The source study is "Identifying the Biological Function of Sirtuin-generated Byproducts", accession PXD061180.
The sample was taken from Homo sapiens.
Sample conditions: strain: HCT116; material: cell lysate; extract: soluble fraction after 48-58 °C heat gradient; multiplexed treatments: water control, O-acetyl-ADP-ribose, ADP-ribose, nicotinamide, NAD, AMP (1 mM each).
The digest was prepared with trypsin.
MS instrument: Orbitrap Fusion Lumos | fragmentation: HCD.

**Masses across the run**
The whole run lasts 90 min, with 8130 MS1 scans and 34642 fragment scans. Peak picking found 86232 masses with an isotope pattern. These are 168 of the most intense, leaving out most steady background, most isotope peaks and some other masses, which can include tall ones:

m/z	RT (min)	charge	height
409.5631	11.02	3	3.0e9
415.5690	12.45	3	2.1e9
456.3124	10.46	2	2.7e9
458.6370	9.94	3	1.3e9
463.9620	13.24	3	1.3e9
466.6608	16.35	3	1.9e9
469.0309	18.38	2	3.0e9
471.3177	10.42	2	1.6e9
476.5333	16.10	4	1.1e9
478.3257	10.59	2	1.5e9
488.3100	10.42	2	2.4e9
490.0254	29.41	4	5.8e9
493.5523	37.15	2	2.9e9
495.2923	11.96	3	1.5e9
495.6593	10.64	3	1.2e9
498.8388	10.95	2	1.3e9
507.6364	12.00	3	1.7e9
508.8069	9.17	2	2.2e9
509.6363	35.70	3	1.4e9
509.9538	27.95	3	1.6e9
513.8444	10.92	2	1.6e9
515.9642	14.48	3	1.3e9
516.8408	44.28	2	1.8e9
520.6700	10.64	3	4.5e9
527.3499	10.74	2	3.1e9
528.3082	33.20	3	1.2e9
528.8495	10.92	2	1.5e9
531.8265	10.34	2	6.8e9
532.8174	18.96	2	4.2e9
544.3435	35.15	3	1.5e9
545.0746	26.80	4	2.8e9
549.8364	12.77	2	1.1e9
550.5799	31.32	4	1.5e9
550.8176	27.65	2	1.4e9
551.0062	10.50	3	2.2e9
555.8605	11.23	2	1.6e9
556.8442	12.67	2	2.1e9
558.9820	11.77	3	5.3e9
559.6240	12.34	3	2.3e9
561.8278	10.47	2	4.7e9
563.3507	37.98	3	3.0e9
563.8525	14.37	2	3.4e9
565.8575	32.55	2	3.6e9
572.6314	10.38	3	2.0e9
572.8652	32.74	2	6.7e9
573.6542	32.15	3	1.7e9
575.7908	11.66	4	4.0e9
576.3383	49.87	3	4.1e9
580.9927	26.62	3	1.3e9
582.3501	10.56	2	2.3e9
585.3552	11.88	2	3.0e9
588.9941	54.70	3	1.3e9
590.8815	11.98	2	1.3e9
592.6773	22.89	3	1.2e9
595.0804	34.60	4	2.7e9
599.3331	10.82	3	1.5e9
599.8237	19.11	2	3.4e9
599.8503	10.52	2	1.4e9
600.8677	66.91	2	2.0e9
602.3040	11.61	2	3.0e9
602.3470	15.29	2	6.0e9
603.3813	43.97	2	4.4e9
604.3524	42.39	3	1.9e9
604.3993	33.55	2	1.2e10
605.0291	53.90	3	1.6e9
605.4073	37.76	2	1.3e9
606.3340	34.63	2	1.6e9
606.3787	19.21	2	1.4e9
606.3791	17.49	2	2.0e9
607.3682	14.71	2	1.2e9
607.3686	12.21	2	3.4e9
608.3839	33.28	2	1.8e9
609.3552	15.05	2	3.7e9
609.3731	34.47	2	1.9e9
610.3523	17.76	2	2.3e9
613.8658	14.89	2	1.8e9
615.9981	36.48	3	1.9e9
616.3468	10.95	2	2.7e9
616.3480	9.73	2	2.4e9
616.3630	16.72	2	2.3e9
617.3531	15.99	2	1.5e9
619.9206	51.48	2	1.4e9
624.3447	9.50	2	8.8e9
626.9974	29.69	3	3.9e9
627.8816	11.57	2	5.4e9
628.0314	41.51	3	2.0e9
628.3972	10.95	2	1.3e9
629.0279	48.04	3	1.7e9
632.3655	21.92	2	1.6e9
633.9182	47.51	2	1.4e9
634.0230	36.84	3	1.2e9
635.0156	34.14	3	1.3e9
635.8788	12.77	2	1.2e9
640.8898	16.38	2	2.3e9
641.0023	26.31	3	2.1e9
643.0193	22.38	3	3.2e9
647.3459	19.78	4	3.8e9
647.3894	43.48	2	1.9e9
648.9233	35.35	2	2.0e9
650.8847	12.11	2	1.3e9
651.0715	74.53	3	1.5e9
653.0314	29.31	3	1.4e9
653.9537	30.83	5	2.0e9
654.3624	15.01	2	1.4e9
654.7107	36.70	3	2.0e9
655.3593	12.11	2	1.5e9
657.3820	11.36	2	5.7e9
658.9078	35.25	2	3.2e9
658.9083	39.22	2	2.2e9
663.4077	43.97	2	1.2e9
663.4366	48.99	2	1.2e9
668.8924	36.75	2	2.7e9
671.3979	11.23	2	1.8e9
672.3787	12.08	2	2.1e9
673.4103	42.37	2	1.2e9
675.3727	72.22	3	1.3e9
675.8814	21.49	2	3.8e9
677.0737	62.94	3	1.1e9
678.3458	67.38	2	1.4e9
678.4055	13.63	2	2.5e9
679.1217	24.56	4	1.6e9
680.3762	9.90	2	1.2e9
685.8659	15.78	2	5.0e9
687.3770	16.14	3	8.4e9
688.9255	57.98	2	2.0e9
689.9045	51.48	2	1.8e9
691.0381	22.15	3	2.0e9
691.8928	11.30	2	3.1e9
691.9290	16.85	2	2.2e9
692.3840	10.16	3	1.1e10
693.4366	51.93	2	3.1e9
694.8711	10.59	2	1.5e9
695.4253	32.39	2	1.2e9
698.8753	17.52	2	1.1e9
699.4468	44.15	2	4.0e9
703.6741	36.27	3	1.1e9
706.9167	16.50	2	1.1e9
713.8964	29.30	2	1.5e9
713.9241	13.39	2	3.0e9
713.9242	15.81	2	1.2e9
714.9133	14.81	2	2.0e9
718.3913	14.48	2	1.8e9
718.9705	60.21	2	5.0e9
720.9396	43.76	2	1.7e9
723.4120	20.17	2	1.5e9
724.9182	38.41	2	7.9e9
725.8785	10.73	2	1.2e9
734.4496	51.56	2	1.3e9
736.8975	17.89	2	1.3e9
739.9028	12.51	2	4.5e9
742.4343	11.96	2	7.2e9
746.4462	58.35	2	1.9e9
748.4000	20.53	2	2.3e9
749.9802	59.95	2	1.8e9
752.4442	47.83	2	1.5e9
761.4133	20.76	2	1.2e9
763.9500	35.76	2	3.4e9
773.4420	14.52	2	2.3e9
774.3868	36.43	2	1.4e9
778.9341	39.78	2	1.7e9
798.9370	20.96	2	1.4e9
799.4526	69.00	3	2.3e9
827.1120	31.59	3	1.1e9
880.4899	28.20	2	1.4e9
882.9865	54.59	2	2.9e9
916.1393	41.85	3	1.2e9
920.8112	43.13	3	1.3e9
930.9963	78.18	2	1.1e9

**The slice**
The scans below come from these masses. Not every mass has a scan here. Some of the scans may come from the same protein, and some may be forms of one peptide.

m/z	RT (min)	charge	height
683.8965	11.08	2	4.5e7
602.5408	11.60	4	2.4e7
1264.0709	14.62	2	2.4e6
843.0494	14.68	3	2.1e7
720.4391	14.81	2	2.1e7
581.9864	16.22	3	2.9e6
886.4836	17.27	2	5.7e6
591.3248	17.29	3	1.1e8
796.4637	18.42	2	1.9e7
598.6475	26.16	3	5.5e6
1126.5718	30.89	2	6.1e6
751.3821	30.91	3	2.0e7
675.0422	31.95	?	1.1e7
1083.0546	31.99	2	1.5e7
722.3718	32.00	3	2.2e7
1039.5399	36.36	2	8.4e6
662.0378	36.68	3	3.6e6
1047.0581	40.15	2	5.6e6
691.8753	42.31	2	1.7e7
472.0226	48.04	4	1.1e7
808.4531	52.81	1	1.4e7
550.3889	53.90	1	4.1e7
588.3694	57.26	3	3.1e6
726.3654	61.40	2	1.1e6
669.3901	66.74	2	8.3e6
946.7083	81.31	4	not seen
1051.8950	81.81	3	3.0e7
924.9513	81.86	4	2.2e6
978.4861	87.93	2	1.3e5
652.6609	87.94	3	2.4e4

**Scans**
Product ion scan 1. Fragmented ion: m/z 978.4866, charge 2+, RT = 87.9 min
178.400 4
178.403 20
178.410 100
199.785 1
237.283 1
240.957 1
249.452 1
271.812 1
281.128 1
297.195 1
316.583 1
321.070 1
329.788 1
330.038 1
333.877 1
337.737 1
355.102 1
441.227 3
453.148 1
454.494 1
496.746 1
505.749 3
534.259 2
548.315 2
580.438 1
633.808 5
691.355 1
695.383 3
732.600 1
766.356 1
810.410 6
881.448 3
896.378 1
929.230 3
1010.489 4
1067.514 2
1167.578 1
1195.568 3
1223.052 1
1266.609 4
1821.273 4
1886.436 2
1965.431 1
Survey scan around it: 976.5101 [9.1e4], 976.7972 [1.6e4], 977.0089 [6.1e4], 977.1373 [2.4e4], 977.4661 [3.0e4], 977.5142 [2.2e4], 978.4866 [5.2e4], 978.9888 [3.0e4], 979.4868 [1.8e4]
Candidate sequences:
* [TMTpro]-GWFDAEGQALDGVSIS	90%
Ion assignments: 548.315 [b2]; 695.383 [b3]; 810.410 [b4]; 881.448 [b5]; 1010.489 [b6]; 1067.514 [b7]; 1167.578 [a8]; 1195.568 [b8]; 1266.609 [b9]

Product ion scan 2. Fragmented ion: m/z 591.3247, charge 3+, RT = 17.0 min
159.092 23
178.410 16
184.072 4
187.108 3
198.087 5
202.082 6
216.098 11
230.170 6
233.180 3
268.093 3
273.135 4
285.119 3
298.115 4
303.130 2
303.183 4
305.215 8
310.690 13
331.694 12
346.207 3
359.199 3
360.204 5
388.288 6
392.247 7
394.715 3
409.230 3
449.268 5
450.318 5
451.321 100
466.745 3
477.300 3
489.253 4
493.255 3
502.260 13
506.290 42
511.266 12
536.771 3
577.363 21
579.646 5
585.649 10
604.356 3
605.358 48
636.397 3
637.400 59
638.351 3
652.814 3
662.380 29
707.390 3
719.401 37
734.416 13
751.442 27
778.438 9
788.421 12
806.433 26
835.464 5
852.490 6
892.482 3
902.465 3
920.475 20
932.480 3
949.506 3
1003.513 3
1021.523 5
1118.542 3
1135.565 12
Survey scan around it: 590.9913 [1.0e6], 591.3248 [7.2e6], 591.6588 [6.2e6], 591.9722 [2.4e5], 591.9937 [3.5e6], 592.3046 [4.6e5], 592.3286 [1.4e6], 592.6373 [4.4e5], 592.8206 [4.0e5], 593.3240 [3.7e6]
Candidate sequences:
* [TMTpro]-SGGVGGSNTNWK[TMTpro]	99%
Ion assignments: 159.092 [imm. W]; 184.072 [int(SN-H2O)]; 198.087 [int(NT-H2O)]; 202.082 [int(SN)]; 216.098 [int(NT)]; 285.119 [int(SNT-H2O)]; 303.130 [int(SNT)]; 305.215 [tag ion]; 310.690 [y2-NH3^2]; 392.247 [b1]; 449.268 [b2]; 451.321 [y1]; 506.290 [b3]; 577.363 [a4]; 585.649 [prec-NH3^3]; 605.358 [b4]; 637.400 [y2]; 662.380 [b5]; 719.401 [b6]; 734.416 [y3-NH3]; 751.442 [y3]; 778.438 [a7]; 788.421 [b7-H2O]; 806.433 [b7]; 835.464 [y4-NH3]; 852.490 [y4]; 892.482 [a8]; 902.465 [b8-H2O]; 920.475 [b8]; 949.506 [y5-NH3]; 1003.513 [b9-H2O]; 1021.523 [b9]; 1118.542 [b10-NH3]; 1135.565 [b10]

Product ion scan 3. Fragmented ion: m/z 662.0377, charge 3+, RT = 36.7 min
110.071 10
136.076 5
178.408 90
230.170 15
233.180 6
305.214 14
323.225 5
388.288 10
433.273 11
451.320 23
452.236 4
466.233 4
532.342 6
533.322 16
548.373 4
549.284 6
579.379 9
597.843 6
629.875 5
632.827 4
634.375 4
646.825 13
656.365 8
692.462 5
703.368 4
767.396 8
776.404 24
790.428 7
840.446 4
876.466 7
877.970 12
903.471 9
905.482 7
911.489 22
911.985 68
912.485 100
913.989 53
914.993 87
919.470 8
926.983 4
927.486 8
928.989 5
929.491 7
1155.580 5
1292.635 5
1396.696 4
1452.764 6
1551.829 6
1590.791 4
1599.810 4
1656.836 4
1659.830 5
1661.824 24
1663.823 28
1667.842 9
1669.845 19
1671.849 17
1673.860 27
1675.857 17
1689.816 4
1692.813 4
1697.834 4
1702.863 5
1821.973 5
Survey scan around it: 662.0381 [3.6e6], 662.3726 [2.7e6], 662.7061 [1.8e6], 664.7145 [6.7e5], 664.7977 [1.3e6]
Candidate sequences: none found

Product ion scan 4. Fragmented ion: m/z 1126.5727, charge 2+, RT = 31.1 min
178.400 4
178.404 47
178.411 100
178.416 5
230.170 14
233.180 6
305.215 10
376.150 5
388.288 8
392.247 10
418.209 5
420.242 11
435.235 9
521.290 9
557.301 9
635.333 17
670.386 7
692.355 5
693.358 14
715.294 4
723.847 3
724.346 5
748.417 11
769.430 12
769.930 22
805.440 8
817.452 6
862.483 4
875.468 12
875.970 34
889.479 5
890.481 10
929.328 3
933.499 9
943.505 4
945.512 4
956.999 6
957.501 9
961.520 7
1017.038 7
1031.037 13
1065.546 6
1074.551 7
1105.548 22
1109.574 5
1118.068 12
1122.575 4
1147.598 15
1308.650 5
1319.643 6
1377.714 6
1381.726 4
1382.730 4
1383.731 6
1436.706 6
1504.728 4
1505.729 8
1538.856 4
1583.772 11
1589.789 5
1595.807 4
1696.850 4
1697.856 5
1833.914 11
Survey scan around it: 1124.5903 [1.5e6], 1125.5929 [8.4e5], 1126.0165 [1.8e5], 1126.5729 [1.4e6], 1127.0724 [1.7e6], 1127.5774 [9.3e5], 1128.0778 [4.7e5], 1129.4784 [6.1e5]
Candidate sequences:
* [TMTpro]-SENLGQGDK[TMTpro]PDYFSS	99%
Ion assignments: 305.215 [tag ion]; 376.150 [int(PDY)]; 392.247 [b1]; 521.290 [b2]; 635.333 [b3]; 715.294 [y6]; 748.417 [b4]; 769.430 [b9^2]; 805.440 [b5]; 875.468 [b11^2]; 933.499 [b6]; 956.999 [b12^2]; 957.501 [b12^2 isotope]; 1065.546 [b14-NH3^2]; 1105.548 [b8]; 1118.068 [prec-NH3^2]; 1147.598 [y7]; 1319.643 [y9]; 1504.728 [y11]

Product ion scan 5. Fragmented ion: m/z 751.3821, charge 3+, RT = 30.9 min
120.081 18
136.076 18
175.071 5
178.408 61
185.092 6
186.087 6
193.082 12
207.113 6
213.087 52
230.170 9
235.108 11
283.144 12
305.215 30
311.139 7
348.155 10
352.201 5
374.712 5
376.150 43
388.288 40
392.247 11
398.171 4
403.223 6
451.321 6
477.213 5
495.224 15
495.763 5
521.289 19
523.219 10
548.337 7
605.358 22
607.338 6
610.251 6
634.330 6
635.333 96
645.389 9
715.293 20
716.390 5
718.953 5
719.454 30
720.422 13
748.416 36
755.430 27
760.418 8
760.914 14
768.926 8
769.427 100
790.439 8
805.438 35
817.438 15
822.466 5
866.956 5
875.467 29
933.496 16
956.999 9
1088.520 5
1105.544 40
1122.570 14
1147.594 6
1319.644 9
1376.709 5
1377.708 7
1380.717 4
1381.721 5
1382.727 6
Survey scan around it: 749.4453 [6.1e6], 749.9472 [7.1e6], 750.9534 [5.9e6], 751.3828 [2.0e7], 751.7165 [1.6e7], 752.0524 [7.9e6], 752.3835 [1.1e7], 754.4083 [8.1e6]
The same neutral mass as scan 4, in a different charge state and at about the same time. Recurring here: that scan's b6, b8, b9^2, b11^2, b12^2, y6, y7 and y9.
Candidate sequences:
* [TMTpro]-SENLGQGDK[TMTpro]PDYFSS	99%
Ion assignments: 120.081 [imm. F]; 136.076 [imm. Y]; 175.071 [y2-H2O]; 185.092 [int(PD-CO)]; 186.087 [int(GQ)]; 193.082 [y2]; 207.113 [int(FS-CO)]; 213.087 [int(PD)]; 235.108 [int(FS)]; 283.144 [int(YF-CO)]; 305.215 [tag ion]; 311.139 [int(YF)]; 376.150 [int(PDY)]; 392.247 [b1]; 398.171 [int(YFS)]; 521.289 [b2]; 523.219 [int(PDYF)]; 548.337 [int(DK[TMTpro])]; 605.358 [int(GDK[TMTpro])]; 607.338 [a3]; 610.251 [int(PDYFS)]; 635.333 [b3]; 645.389 [int(DK[TMTpro]P)]; 715.293 [y6]; 720.422 [a4]; 748.416 [b4]; 760.418 [b9-H2O^2]; 760.914 [b9-NH3^2]; 769.427 [b9^2]; 805.438 [b5]; 866.956 [b11-NH3^2]; 875.467 [b11^2]; 933.496 [b6]; 956.999 [b12^2]; 1088.520 [b8-NH3]; 1105.544 [b8]; 1147.594 [y7]; 1319.644 [y9]

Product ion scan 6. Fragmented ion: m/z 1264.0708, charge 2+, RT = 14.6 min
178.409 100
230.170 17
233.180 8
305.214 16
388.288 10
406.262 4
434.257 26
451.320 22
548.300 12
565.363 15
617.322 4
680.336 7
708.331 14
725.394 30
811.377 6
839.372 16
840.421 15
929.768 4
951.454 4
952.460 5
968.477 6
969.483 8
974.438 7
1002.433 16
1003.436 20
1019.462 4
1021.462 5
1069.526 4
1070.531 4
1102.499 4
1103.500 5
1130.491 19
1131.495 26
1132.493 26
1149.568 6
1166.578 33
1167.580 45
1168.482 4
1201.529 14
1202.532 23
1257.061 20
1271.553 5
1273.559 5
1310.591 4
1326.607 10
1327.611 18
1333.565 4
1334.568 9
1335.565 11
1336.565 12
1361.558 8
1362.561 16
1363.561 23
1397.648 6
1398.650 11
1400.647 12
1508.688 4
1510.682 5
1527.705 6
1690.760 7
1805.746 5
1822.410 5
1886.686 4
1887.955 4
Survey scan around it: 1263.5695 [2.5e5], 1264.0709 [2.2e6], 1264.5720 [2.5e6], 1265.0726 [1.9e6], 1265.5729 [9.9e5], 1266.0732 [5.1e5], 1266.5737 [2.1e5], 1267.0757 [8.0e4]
Candidate sequences:
* [TMTpro]-ENC[Carbamidomethyl]MYQAC[Carbamidomethyl]PTQDC[Carbamidomethyl]NK[TMTpro]	99%
Ion assignments: 305.214 [tag ion]; 406.262 [a1]; 434.257 [b1]; 451.320 [y1]; 548.300 [b2]; 565.363 [y2]; 680.336 [a3]; 708.331 [b3]; 725.394 [y3]; 811.377 [a4]; 839.372 [b4]; 840.421 [y4]; 951.454 [y5-NH3]; 968.477 [y5]; 974.438 [a5]; 1002.433 [b5]; 1003.436 [b5 isotope]; 1069.526 [y6]; 1070.531 [y6 isotope]; 1102.499 [a6]; 1130.491 [b6]; 1131.495 [b6 isotope]; 1132.493 [b6 2nd isotope]; 1166.578 [y7]; 1167.580 [y7 isotope]; 1201.529 [b7]; 1326.607 [y8]; 1333.565 [a8]; 1361.558 [b8]; 1397.648 [y9]; 1508.688 [y10-NH3]

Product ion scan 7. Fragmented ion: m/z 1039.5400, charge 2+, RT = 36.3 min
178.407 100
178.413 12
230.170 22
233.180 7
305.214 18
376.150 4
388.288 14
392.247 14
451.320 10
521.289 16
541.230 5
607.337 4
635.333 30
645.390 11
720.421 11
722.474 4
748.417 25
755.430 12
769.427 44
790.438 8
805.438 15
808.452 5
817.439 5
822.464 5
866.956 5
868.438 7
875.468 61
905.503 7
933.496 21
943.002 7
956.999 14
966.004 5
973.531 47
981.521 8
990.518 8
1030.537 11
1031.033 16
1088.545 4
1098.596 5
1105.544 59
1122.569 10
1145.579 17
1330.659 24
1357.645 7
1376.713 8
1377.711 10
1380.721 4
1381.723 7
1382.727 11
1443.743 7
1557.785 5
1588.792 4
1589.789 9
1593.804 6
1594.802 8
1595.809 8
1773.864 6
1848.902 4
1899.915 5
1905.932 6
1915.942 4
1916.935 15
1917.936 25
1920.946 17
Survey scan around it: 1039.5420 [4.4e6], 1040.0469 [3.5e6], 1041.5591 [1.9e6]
Against scan 5, the neutral mass is about 174.06 Da lighter. Shared peaks include scan 5's b3, b4, b5, b6, b8, b9^2, b11^2 and b12^2. Moved by the same mass: that scan's y6 to 541.230 (y4 here), y7 to 973.531 (y5 here), y9 to 1145.579 (y7 here).
Candidate sequences:
* [TMTpro]-SENLGQGDK[TMTpro]PDYF	99%
Ion assignments: 305.214 [tag ion]; 376.150 [int(PDY)]; 392.247 [b1]; 521.289 [b2]; 541.230 [y4]; 607.337 [a3]; 635.333 [b3]; 645.390 [int(DK[TMTpro]P)]; 720.421 [a4]; 748.417 [b4]; 769.427 [b9^2]; 805.438 [b5]; 808.452 [int(K[TMTpro]PDY)]; 866.956 [b11-NH3^2]; 875.468 [b11^2]; 905.503 [a6]; 933.496 [b6]; 956.999 [b12^2]; 973.531 [y5]; 990.518 [b7]; 1030.537 [prec-H2O^2]; 1031.033 [prec-NH3^2]; 1105.544 [b8]; 1145.579 [y7]; 1330.659 [y9]; 1443.743 [y10]; 1557.785 [y11]

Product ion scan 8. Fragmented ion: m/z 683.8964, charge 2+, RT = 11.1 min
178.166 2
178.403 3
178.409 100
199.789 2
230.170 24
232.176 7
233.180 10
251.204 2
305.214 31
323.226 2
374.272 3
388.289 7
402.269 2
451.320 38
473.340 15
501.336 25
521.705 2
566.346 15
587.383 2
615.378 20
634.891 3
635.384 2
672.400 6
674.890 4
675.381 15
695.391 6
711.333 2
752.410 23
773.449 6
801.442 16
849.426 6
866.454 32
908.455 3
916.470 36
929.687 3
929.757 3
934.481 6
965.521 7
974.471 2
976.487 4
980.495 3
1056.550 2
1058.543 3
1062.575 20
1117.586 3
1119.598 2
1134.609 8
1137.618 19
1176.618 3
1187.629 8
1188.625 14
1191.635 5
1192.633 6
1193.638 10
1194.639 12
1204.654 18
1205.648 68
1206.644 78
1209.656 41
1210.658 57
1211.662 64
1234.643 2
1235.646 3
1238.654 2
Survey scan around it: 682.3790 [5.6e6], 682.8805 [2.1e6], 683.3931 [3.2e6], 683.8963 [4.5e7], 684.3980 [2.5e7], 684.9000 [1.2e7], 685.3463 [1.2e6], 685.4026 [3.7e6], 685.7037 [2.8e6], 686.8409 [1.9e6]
Candidate sequences:
* [TMTpro]-PVNGEDK[TMTpro]	99%
Ion assignments: 305.214 [tag ion]; 374.272 [a1]; 402.269 [b1]; 451.320 [y1]; 473.340 [a2]; 501.336 [b2]; 566.346 [y2]; 587.383 [a3]; 615.378 [b3]; 672.400 [b4]; 674.890 [prec-H2O^2]; 675.381 [prec-NH3^2]; 695.391 [y3]; 752.410 [y4]; 773.449 [a5]; 801.442 [b5]; 849.426 [y5-NH3]; 866.454 [y5]; 916.470 [b6]; 965.521 [y6]

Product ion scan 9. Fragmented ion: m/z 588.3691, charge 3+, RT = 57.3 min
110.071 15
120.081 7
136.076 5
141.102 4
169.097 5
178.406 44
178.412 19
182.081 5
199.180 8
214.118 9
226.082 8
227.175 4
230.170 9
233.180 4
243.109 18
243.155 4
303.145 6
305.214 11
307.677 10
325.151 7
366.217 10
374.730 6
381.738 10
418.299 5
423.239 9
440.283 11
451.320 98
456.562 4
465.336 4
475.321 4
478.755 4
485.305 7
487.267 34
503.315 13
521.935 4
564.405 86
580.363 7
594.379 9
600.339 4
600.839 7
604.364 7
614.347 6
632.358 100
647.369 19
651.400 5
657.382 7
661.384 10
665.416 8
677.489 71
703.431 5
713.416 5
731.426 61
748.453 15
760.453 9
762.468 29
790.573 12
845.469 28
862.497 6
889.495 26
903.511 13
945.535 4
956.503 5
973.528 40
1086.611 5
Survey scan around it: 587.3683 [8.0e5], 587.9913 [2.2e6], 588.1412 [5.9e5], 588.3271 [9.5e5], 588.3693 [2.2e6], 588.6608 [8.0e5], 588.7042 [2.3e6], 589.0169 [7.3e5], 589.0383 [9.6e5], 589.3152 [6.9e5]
Candidate sequences:
* [TMTpro]-PTEVNQILIK[TMTpro]	99%
Ion assignments: 199.180 [int(IL-CO)]; 214.118 [int(VN)]; 227.175 [int(IL)]; 243.109 [int(NQ)]; 305.214 [tag ion]; 451.320 [y1]; 475.321 [a2]; 485.305 [b2-H2O]; 503.315 [b2]; 564.405 [y2]; 604.364 [a3]; 614.347 [b3-H2O]; 632.358 [b3]; 677.489 [y3]; 703.431 [a4]; 713.416 [b4-H2O]; 731.426 [b4]; 790.573 [y4]; 845.469 [b5]; 945.535 [a6]; 956.503 [b6-NH3]; 973.528 [b6]; 1086.611 [b7]

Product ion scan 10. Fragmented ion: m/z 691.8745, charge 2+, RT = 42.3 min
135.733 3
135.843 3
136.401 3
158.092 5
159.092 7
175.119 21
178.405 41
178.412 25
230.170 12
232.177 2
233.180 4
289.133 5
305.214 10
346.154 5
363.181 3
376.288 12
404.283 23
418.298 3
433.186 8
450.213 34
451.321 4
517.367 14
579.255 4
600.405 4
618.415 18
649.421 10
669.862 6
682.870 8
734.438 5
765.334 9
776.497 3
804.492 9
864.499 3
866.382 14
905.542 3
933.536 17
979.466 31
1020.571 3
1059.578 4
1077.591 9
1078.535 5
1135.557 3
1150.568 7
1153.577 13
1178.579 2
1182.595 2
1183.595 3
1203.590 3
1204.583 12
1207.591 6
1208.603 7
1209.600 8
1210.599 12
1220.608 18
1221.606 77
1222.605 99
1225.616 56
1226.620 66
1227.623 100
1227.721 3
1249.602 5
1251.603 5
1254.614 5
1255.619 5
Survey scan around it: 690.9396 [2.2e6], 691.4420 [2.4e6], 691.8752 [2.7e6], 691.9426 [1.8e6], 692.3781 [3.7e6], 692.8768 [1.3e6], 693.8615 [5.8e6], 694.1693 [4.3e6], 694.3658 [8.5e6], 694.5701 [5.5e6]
Candidate sequences:
* [TMTpro]-VLTWESGMR	99%
Ion assignments: 158.092 [y1-NH3]; 159.092 [imm. W]; 175.119 [y1]; 289.133 [y2-NH3]; 305.214 [tag ion]; 346.154 [y3-NH3]; 363.181 [y3]; 376.288 [a1]; 404.283 [b1]; 433.186 [y4-NH3]; 450.213 [y4]; 517.367 [b2]; 579.255 [y5]; 600.405 [b3-H2O]; 618.415 [b3]; 682.870 [prec-H2O^2]; 765.334 [y6]; 776.497 [a4]; 804.492 [b4]; 866.382 [y7]; 905.542 [a5]; 933.536 [b5]; 979.466 [y8]; 1020.571 [b6]; 1059.578 [b7-H2O]; 1077.591 [b7]

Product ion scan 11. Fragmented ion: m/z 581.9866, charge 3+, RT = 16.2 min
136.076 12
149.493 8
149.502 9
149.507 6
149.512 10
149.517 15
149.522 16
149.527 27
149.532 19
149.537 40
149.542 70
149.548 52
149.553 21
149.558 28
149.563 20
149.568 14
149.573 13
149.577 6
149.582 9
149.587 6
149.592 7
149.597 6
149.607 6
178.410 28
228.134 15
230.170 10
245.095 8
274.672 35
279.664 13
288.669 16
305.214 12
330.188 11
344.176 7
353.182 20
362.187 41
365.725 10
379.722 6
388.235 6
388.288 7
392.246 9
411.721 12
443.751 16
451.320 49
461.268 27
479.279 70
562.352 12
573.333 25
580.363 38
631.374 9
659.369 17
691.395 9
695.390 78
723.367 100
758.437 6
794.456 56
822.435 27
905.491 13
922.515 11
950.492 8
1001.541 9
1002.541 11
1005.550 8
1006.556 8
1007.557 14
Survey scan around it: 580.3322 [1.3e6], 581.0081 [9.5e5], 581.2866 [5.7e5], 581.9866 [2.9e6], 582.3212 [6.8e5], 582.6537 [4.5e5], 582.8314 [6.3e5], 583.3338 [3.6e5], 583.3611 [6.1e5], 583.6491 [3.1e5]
Candidate sequences:
* [TMTpro]-SSPM[Oxidation]VQVDEK[TMTpro]	99%
Ion assignments: 305.214 [tag ion]; 392.246 [b1]; 451.320 [y1]; 461.268 [b2-H2O]; 479.279 [b2]; 562.352 [y2-H2O]; 580.363 [y2]; 659.369 [b4-CH4SO]; 695.390 [y3]; 723.367 [b4]; 758.437 [b5-CH4SO]; 794.456 [y4]; 822.435 [b5]; 905.491 [y5-NH3]; 922.515 [y5]; 950.492 [b6]

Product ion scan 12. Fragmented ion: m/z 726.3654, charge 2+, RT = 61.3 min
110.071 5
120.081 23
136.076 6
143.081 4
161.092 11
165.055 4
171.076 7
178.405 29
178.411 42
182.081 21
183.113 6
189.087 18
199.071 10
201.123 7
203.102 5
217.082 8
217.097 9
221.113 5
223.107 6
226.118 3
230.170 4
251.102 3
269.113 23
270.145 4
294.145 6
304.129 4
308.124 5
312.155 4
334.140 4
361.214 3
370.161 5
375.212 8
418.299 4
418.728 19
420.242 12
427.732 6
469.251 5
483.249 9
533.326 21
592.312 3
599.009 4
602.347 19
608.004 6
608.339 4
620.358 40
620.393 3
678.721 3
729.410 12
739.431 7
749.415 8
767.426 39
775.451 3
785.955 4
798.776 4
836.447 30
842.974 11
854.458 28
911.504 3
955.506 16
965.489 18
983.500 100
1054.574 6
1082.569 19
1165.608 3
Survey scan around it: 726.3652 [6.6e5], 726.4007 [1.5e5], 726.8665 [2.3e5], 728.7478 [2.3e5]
Candidate sequences:
* [TMTpro]-DLSFSEVTSY	99%
Ion assignments: 120.081 [imm. F]; 136.076 [imm. Y]; 161.092 [int(TS-CO)]; 171.076 [int(TS-H2O)]; 182.081 [y1]; 183.113 [int(LS-H2O)]; 189.087 [int(TS)]; 199.071 [int(SE-H2O)]; 201.123 [int(LS)]; 217.082 [int(SE)]; 251.102 [y2-H2O]; 269.113 [y2]; 370.161 [y3]; 420.242 [b1]; 533.326 [b2]; 602.347 [b3-H2O]; 620.358 [b3]; 739.431 [a4]; 749.415 [b4-H2O]; 767.426 [b4]; 836.447 [b5-H2O]; 854.458 [b5]; 955.506 [a6]; 965.489 [b6-H2O]; 983.500 [b6]; 1054.574 [a7]; 1082.569 [b7]; 1165.608 [b8-H2O]

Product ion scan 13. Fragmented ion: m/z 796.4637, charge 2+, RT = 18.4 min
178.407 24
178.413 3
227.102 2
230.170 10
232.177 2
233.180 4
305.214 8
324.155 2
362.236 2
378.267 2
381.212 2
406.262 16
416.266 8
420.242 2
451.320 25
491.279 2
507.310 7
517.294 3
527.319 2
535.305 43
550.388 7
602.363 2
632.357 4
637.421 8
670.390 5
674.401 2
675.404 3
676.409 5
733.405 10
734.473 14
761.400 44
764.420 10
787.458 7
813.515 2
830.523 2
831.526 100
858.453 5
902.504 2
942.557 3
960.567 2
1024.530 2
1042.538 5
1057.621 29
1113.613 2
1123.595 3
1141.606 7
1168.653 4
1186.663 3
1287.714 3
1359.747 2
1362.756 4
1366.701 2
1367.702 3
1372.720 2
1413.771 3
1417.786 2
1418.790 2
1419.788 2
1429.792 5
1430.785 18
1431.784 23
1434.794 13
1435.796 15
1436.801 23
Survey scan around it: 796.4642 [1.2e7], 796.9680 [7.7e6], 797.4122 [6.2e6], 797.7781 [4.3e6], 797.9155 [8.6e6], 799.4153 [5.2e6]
Candidate sequences:
* [TMTpro]-TEPEPPSVK[TMTpro]	99%
Ion assignments: 227.102 [int(EP)]; 305.214 [tag ion]; 324.155 [int(PEP)]; 378.267 [a1]; 381.212 [int(PPSV)]; 406.262 [b1]; 416.266 [y5^2]; 451.320 [y1]; 507.310 [a2]; 517.294 [b2-H2O]; 535.305 [b2]; 550.388 [y2]; 632.357 [b3]; 637.421 [y3]; 733.405 [a4]; 734.473 [y4]; 761.400 [b4]; 787.458 [prec-H2O^2]; 813.515 [y5-H2O]; 831.526 [y5]; 858.453 [b5]; 942.557 [y6-H2O]; 960.567 [y6]; 1024.530 [b7-H2O]; 1042.538 [b7]; 1057.621 [y7]; 1113.613 [a8]; 1123.595 [b8-H2O]; 1141.606 [b8]; 1168.653 [y8-H2O]; 1186.663 [y8]

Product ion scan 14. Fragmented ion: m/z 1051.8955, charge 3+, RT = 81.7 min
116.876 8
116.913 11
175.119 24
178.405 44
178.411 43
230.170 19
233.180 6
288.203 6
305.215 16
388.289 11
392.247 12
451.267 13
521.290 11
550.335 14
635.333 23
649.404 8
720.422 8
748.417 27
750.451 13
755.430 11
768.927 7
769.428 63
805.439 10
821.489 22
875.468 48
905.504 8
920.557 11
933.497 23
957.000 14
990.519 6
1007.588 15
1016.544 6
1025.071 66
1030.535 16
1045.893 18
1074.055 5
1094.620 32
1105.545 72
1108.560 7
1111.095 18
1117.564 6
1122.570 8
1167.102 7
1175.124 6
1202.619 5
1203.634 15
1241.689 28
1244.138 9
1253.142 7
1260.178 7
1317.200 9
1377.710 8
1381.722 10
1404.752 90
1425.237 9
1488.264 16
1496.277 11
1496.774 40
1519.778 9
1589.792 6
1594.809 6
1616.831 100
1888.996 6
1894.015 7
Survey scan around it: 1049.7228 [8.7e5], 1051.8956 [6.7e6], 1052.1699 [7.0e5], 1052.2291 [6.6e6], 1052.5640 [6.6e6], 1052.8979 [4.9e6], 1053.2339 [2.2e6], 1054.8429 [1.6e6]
Relative to scan 4, the neutral mass is about 901.53 Da heavier. Recurring here: that scan's b3, b4, b5, b6, b8, b9^2, b11^2 and b12^2. Moved by the same mass: scan 4's y6 to 1616.831 (y14 here).
Candidate sequences:
* [TMTpro]-SENLGQGDK[TMTpro]PDYFSSVATVVYLR	99%
Ion assignments: 175.119 [y1]; 288.203 [y2]; 305.215 [tag ion]; 392.247 [b1]; 451.267 [y3]; 521.290 [b2]; 550.335 [y4]; 635.333 [b3]; 649.404 [y5]; 720.422 [a4]; 748.417 [b4]; 750.451 [y6]; 769.428 [b9^2]; 805.439 [b5]; 821.489 [y7]; 875.468 [b11^2]; 905.504 [a6]; 920.557 [y8]; 933.497 [b6]; 957.000 [b12^2]; 990.519 [b7]; 1007.588 [y9]; 1025.071 [y15^2]; 1030.535 [b13^2]; 1045.893 [prec-H2O^3]; 1074.055 [b14^2]; 1094.620 [y10]; 1105.545 [b8]; 1108.560 [b15-H2O^2]; 1111.095 [y17^2]; 1117.564 [b15^2]; 1167.102 [b16^2]; 1175.124 [y18^2]; 1202.619 [b17^2]; 1203.634 [y19^2]; 1241.689 [y11]; 1244.138 [b18-H2O^2]; 1253.142 [b18^2]; 1260.178 [y20^2]; 1317.200 [y21^2]; 1381.722 [y22^2]; 1404.752 [y12]; 1425.237 [b21-NH3^2]; 1519.778 [y13]; 1616.831 [y14]

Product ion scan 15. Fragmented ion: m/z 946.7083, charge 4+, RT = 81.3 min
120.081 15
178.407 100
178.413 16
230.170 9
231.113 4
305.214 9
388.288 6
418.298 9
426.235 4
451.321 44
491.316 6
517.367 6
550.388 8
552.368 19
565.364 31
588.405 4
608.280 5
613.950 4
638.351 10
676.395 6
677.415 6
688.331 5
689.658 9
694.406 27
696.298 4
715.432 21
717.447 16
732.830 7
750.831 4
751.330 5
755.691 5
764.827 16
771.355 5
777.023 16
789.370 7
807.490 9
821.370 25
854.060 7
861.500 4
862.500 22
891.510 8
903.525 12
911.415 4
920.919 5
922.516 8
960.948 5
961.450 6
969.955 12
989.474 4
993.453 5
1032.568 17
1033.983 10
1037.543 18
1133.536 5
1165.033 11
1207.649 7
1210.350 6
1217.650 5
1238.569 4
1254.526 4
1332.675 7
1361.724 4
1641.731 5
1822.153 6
Candidate sequences:
* [TMTpro]-SVM[Oxidation]PC[Carbamidomethyl]EDDHHLPTVQFDFTGIDDLENK[TMTpro]	99%
Ion assignments: 120.081 [imm. F]; 305.214 [tag ion]; 426.235 [int(PTVQ)]; 451.321 [y1]; 491.316 [b2]; 565.364 [y2]; 613.950 [b13^3]; 638.351 [b3]; 676.395 [y3-H2O]; 688.331 [int(PTVQFD)]; 689.658 [b15^3]; 694.406 [y3]; 696.298 [b9^2]; 764.827 [b10^2]; 777.023 [b17^3]; 807.490 [y4]; 821.370 [b11^2]; 911.415 [b13-H2O^2]; 922.516 [y5]; 960.948 [b14-H2O^2]; 961.450 [b14-H2O^2 isotope]; 969.955 [b14^2]; 1033.983 [b15^2]; 1037.543 [y6]; 1165.033 [b17^2]; 1207.649 [y8]; 1238.569 [b18^2]; 1254.526 [b8]; 1641.731 [b11]

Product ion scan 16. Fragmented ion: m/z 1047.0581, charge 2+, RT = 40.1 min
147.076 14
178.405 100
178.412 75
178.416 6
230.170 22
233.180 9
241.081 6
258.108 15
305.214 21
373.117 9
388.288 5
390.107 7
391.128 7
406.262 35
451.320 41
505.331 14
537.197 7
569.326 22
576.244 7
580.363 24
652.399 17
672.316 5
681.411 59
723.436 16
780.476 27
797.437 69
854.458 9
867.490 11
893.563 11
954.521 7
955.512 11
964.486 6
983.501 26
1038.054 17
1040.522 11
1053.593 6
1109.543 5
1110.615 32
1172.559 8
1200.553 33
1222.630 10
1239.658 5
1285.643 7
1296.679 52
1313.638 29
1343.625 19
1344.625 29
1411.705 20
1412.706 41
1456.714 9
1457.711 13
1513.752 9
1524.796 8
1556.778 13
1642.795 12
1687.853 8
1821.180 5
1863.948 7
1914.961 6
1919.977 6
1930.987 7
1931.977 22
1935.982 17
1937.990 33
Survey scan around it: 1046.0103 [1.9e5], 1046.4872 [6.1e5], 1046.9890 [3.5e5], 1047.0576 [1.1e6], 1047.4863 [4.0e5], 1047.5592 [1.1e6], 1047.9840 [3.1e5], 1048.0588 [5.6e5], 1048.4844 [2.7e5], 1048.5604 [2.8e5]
Candidate sequences:
* [TMTpro]-TYLDGEGC[Carbamidomethyl]IVTEK[TMTpro]	99%
Ion assignments: 305.214 [tag ion]; 406.262 [b1]; 451.320 [y1]; 569.326 [b2]; 580.363 [y2]; 681.411 [y3]; 780.476 [y4]; 797.437 [b4]; 854.458 [b5]; 893.563 [y5]; 955.512 [a6]; 983.501 [b6]; 1038.054 [prec-H2O^2]; 1040.522 [b7]; 1053.593 [y6]; 1110.615 [y7]; 1172.559 [a8]; 1200.553 [b8]; 1222.630 [y8-NH3]; 1239.658 [y8]; 1285.643 [a9]; 1296.679 [y9]; 1313.638 [b9]; 1411.705 [y10]; 1412.706 [b10]; 1513.752 [b11]; 1524.796 [y11]; 1642.795 [b12]; 1687.853 [y12]

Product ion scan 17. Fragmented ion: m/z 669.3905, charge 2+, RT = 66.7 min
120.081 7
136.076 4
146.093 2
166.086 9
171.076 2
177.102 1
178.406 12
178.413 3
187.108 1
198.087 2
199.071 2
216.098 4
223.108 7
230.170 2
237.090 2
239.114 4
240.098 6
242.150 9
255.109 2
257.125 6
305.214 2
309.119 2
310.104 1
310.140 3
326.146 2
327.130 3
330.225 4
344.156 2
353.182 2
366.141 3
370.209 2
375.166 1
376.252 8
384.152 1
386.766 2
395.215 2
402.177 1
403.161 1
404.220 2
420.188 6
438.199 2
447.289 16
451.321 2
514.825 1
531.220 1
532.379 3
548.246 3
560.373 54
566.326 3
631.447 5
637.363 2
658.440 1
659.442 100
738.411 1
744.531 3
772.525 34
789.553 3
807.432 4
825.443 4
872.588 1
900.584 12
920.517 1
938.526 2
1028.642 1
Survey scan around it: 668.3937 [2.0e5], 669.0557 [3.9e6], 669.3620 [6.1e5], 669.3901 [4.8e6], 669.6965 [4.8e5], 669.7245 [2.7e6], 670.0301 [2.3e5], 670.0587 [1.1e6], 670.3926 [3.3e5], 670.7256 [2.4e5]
Candidate sequences:
* [TMTpro]-AALVIQQSGF	99%
Ion assignments: 120.081 [imm. F]; 166.086 [y1]; 198.087 [int(QS-H2O)]; 216.098 [int(QS)]; 223.108 [y2]; 242.150 [int(IQ)]; 257.125 [int(QQ)]; 305.214 [tag ion]; 310.140 [y3]; 326.146 [int(QQS-H2O)]; 344.156 [int(QQS)]; 370.209 [int(IQQ)]; 376.252 [b1]; 420.188 [y4-H2O]; 438.199 [y4]; 447.289 [b2]; 532.379 [a3]; 548.246 [y5-H2O]; 560.373 [b3]; 631.447 [a4]; 659.442 [b4]; 744.531 [a5]; 772.525 [b5]; 872.588 [a6]; 900.584 [b6]; 1028.642 [b7]

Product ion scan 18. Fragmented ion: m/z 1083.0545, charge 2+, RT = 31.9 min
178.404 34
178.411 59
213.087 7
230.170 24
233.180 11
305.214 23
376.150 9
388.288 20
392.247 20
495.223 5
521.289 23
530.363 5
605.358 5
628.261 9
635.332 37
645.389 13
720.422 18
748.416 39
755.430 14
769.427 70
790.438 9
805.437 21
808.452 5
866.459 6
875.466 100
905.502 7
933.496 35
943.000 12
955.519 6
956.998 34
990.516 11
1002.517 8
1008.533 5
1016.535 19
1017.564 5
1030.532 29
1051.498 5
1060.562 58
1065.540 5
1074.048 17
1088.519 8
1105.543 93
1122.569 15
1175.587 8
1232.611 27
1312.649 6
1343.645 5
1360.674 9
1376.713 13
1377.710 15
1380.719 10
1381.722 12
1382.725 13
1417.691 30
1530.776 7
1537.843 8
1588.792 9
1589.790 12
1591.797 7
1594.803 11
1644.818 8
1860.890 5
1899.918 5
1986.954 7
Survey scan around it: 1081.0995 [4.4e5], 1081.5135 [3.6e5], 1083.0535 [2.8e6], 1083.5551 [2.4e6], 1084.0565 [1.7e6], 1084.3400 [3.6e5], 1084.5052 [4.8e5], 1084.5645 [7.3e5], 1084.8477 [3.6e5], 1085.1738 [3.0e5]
Relative to scan 7, the neutral mass is about 87.03 Da heavier. The peaks in common include scan 7's b4, b5, b6, b7, b8, b9^2, b11^2 and b12^2. Moved by the same mass: scan 7's y4 to 628.261 (y5 here), y5 to 1060.562 (y6 here), y7 to 1232.611 (y8 here), y9 to 1417.691 (y10 here), y10 to 1530.776 (y11 here).
Candidate sequences:
* [TMTpro]-SENLGQGDK[TMTpro]PDYFS	99%
Ion assignments: 213.087 [int(PD)]; 305.214 [tag ion]; 376.150 [int(PDY)]; 392.247 [b1]; 521.289 [b2]; 530.363 [int(K[TMTpro]P)]; 605.358 [int(GDK[TMTpro])]; 628.261 [y5]; 635.332 [b3]; 645.389 [int(DK[TMTpro]P)]; 720.422 [a4]; 748.416 [b4]; 769.427 [b9^2]; 805.437 [b5]; 808.452 [int(K[TMTpro]PDY)]; 866.459 [b11-H2O^2]; 875.466 [b11^2]; 905.502 [a6]; 933.496 [b6]; 956.998 [b12^2]; 990.516 [b7]; 1030.532 [b13^2]; 1060.562 [y6]; 1074.048 [prec-H2O^2]; 1088.519 [b8-NH3]; 1105.543 [b8]; 1175.587 [y7]; 1232.611 [y8]; 1343.645 [y9-NH3]; 1360.674 [y9]; 1417.691 [y10]; 1530.776 [y11]; 1537.843 [b9]; 1644.818 [y12]

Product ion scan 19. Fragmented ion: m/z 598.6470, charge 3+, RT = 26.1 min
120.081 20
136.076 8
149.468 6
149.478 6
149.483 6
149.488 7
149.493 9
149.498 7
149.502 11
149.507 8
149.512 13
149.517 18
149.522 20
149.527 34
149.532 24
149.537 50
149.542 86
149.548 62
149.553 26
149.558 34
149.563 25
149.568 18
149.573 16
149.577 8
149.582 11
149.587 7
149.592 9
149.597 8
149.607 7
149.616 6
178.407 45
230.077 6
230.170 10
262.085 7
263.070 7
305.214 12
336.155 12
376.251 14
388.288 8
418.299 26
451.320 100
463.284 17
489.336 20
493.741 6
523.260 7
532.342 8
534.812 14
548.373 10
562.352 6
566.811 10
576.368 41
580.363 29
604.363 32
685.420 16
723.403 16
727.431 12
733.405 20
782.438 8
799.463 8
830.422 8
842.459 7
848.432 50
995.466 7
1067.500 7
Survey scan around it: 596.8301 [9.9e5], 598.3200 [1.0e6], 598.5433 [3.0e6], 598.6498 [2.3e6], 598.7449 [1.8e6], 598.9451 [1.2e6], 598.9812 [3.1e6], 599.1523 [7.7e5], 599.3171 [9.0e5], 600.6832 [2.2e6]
Candidate sequences:
* [TMTpro]-ASLM[Oxidation]NDDFEK[TMTpro]	99%
Ion assignments: 120.081 [imm. F]; 305.214 [tag ion]; 376.251 [b1]; 451.320 [y1]; 463.284 [b2]; 548.373 [a3]; 562.352 [y2-H2O]; 576.368 [b3]; 580.363 [y2]; 723.403 [b4]; 727.431 [y3]; 842.459 [y4]; 1067.500 [b7]

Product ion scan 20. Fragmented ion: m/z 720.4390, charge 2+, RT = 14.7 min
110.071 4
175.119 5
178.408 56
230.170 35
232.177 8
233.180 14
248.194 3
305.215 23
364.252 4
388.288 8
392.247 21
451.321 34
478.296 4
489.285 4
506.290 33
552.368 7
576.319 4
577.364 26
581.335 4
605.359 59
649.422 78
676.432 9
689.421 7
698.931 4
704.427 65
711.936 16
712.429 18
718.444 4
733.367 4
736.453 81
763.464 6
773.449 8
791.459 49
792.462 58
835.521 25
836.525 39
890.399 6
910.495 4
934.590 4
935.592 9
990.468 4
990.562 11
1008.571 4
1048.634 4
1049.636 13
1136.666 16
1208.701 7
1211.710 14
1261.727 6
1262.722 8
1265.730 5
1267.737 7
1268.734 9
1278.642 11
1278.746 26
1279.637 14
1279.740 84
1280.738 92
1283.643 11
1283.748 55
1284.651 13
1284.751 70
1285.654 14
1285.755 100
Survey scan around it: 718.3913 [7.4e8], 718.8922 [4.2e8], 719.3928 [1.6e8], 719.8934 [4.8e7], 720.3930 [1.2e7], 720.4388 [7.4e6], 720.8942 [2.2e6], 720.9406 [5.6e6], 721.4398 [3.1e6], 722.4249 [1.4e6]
Candidate sequences:
* [TMTpro]-SNVVSPTK[TMTpro]	99%
Ion assignments: 305.215 [tag ion]; 364.252 [a1]; 392.247 [b1]; 451.321 [y1]; 478.296 [a2]; 506.290 [b2]; 552.368 [y2]; 577.364 [a3]; 605.359 [b3]; 649.422 [y3]; 676.432 [a4]; 704.427 [b4]; 718.444 [y4-H2O]; 736.453 [y4]; 763.464 [a5]; 773.449 [b5-H2O]; 791.459 [b5]; 835.521 [y5]; 934.590 [y6]; 1048.634 [y7]

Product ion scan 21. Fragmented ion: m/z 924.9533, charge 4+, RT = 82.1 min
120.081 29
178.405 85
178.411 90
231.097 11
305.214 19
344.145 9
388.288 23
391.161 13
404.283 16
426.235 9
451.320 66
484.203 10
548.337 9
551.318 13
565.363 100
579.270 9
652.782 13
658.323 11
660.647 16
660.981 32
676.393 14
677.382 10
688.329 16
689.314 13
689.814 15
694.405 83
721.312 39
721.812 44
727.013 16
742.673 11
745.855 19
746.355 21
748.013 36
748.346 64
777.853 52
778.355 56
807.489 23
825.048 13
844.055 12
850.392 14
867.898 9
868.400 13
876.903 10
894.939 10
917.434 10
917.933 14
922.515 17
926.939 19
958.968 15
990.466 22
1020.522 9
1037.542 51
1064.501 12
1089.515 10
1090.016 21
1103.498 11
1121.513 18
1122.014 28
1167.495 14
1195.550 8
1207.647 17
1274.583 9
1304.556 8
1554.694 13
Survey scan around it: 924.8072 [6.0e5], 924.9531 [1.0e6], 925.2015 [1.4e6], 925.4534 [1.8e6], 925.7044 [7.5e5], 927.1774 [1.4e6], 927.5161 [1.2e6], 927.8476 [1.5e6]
Relative to scan 15, the neutral mass is about 87.02 Da lighter. Shared peaks include that scan's y1, y2, y3, y4, y5, y6 and y8. Moved by the same mass, divided by the ion's charge: scan 15's b3 to 551.318 (b2 here), b8 to 1167.495 (b7 here), b9^2 to 652.782 (b8^2 here), b10^2 to 721.312 (b9^2 here), b11 to 1554.694 (b10 here).
Candidate sequences:
* [TMTpro]-VM[Oxidation]PC[Carbamidomethyl]EDDHHLPTVQFDFTGIDDLENK[TMTpro]	99%
Ion assignments: 120.081 [imm. F]; 305.214 [tag ion]; 344.145 [int(IDD)]; 391.161 [int(QFD)]; 404.283 [b1]; 426.235 [int(PTVQ)]; 451.320 [y1]; 548.337 [y2-NH3]; 551.318 [b2]; 565.363 [y2]; 652.782 [b8^2]; 660.647 [b14^3]; 660.981 [b14^3 isotope]; 676.393 [y3-H2O]; 677.382 [y3-NH3]; 688.329 [int(PTVQFD)]; 694.405 [y3]; 721.312 [b9^2]; 721.812 [b9^2 isotope]; 748.013 [b16^3]; 748.346 [b16^3 isotope]; 777.853 [b10^2]; 778.355 [b10^2 isotope]; 807.489 [y4]; 867.898 [b12-H2O^2]; 868.400 [b12-H2O^2 isotope]; 876.903 [b12^2]; 917.434 [b13-H2O^2]; 917.933 [b13-H2O^2 isotope]; 922.515 [y5]; 990.466 [b14^2]; 1020.522 [y6-NH3]; 1037.542 [y6]; 1103.498 [b7-CH4SO]; 1121.513 [b16^2]; 1122.014 [b16^2 isotope]; 1167.495 [b7]; 1207.647 [y8]; 1304.556 [b8]; 1554.694 [b10]

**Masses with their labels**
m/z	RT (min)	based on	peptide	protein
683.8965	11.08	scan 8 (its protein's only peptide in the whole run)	[TMTpro]-PVNGEDK[TMTpro]	LSM14A (rests on one peptide)
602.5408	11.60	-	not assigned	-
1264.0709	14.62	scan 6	[TMTpro]-ENC[Carbamidomethyl]MYQAC[Carbamidomethyl]PTQDC[Carbamidomethyl]NK[TMTpro]	RPA1
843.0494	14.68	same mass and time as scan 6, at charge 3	[TMTpro]-ENC[Carbamidomethyl]MYQAC[Carbamidomethyl]PTQDC[Carbamidomethyl]NK[TMTpro]	RPA1
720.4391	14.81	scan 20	[TMTpro]-SNVVSPTK[TMTpro]	LARP4
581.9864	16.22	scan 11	[TMTpro]-SSPM[Oxidation]VQVDEK[TMTpro]	LARP4
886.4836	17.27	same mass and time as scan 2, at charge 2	[TMTpro]-SGGVGGSNTNWK[TMTpro]	RPA1
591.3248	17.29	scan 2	[TMTpro]-SGGVGGSNTNWK[TMTpro]	RPA1
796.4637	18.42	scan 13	[TMTpro]-TEPEPPSVK[TMTpro]	POLD3
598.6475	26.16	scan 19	[TMTpro]-ASLM[Oxidation]NDDFEK[TMTpro]	PACSIN2
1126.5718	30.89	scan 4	[TMTpro]-SENLGQGDK[TMTpro]PDYFSS	RPA1
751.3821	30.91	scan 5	[TMTpro]-SENLGQGDK[TMTpro]PDYFSS	RPA1
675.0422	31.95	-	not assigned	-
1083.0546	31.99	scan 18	[TMTpro]-SENLGQGDK[TMTpro]PDYFS	RPA1
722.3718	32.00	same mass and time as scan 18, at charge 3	[TMTpro]-SENLGQGDK[TMTpro]PDYFS	RPA1
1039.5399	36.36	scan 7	[TMTpro]-SENLGQGDK[TMTpro]PDYF	RPA1
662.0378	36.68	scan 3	not assigned	-
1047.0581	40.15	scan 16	[TMTpro]-TYLDGEGC[Carbamidomethyl]IVTEK[TMTpro]	POLD3
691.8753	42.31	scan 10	[TMTpro]-VLTWESGMR	COL12A1
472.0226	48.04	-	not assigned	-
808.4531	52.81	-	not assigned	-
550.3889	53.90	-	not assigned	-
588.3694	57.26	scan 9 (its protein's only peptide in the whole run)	[TMTpro]-PTEVNQILIK[TMTpro]	EPHX2 (rests on one peptide)
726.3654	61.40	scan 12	[TMTpro]-DLSFSEVTSY	COL12A1
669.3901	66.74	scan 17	[TMTpro]-AALVIQQSGF	COL12A1
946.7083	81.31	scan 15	[TMTpro]-SVM[Oxidation]PC[Carbamidomethyl]EDDHHLPTVQFDFTGIDDLENK[TMTpro]	RPA1
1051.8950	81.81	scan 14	[TMTpro]-SENLGQGDK[TMTpro]PDYFSSVATVVYLR	RPA1
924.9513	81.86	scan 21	[TMTpro]-VM[Oxidation]PC[Carbamidomethyl]EDDHHLPTVQFDFTGIDDLENK[TMTpro]	RPA1
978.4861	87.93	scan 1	[TMTpro]-GWFDAEGQALDGVSIS	RPA1
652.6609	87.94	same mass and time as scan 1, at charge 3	[TMTpro]-GWFDAEGQALDGVSIS	RPA1

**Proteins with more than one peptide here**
- Scans 1, 2, 4, 5, 6, 7, 14, 15, 18 and 21: 9 peptides of Replication protein A 70 kDa DNA-binding subunit (RPA1, P27694). These scans cover residues 285-311, 413-428, 432-443, 450-472 and 474-488 of its 616 residues.
- Scans 10, 12 and 17: 3 peptides of Collagen alpha-1(XII) chain (COL12A1, Q99715). These scans cover residues 637-646, 2414-2422 and 2444-2453 of its 3063 residues.
- Scans 11 and 20: 2 peptides of La-related protein 4 (LARP4, Q71RC2). These scans cover residues 179-188 and 643-650 of its 724 residues.
- Scans 13 and 16: 2 peptides of DNA polymerase delta subunit 3 (POLD3, Q15054). These scans cover residues 365-373 and 391-403 of its 466 residues.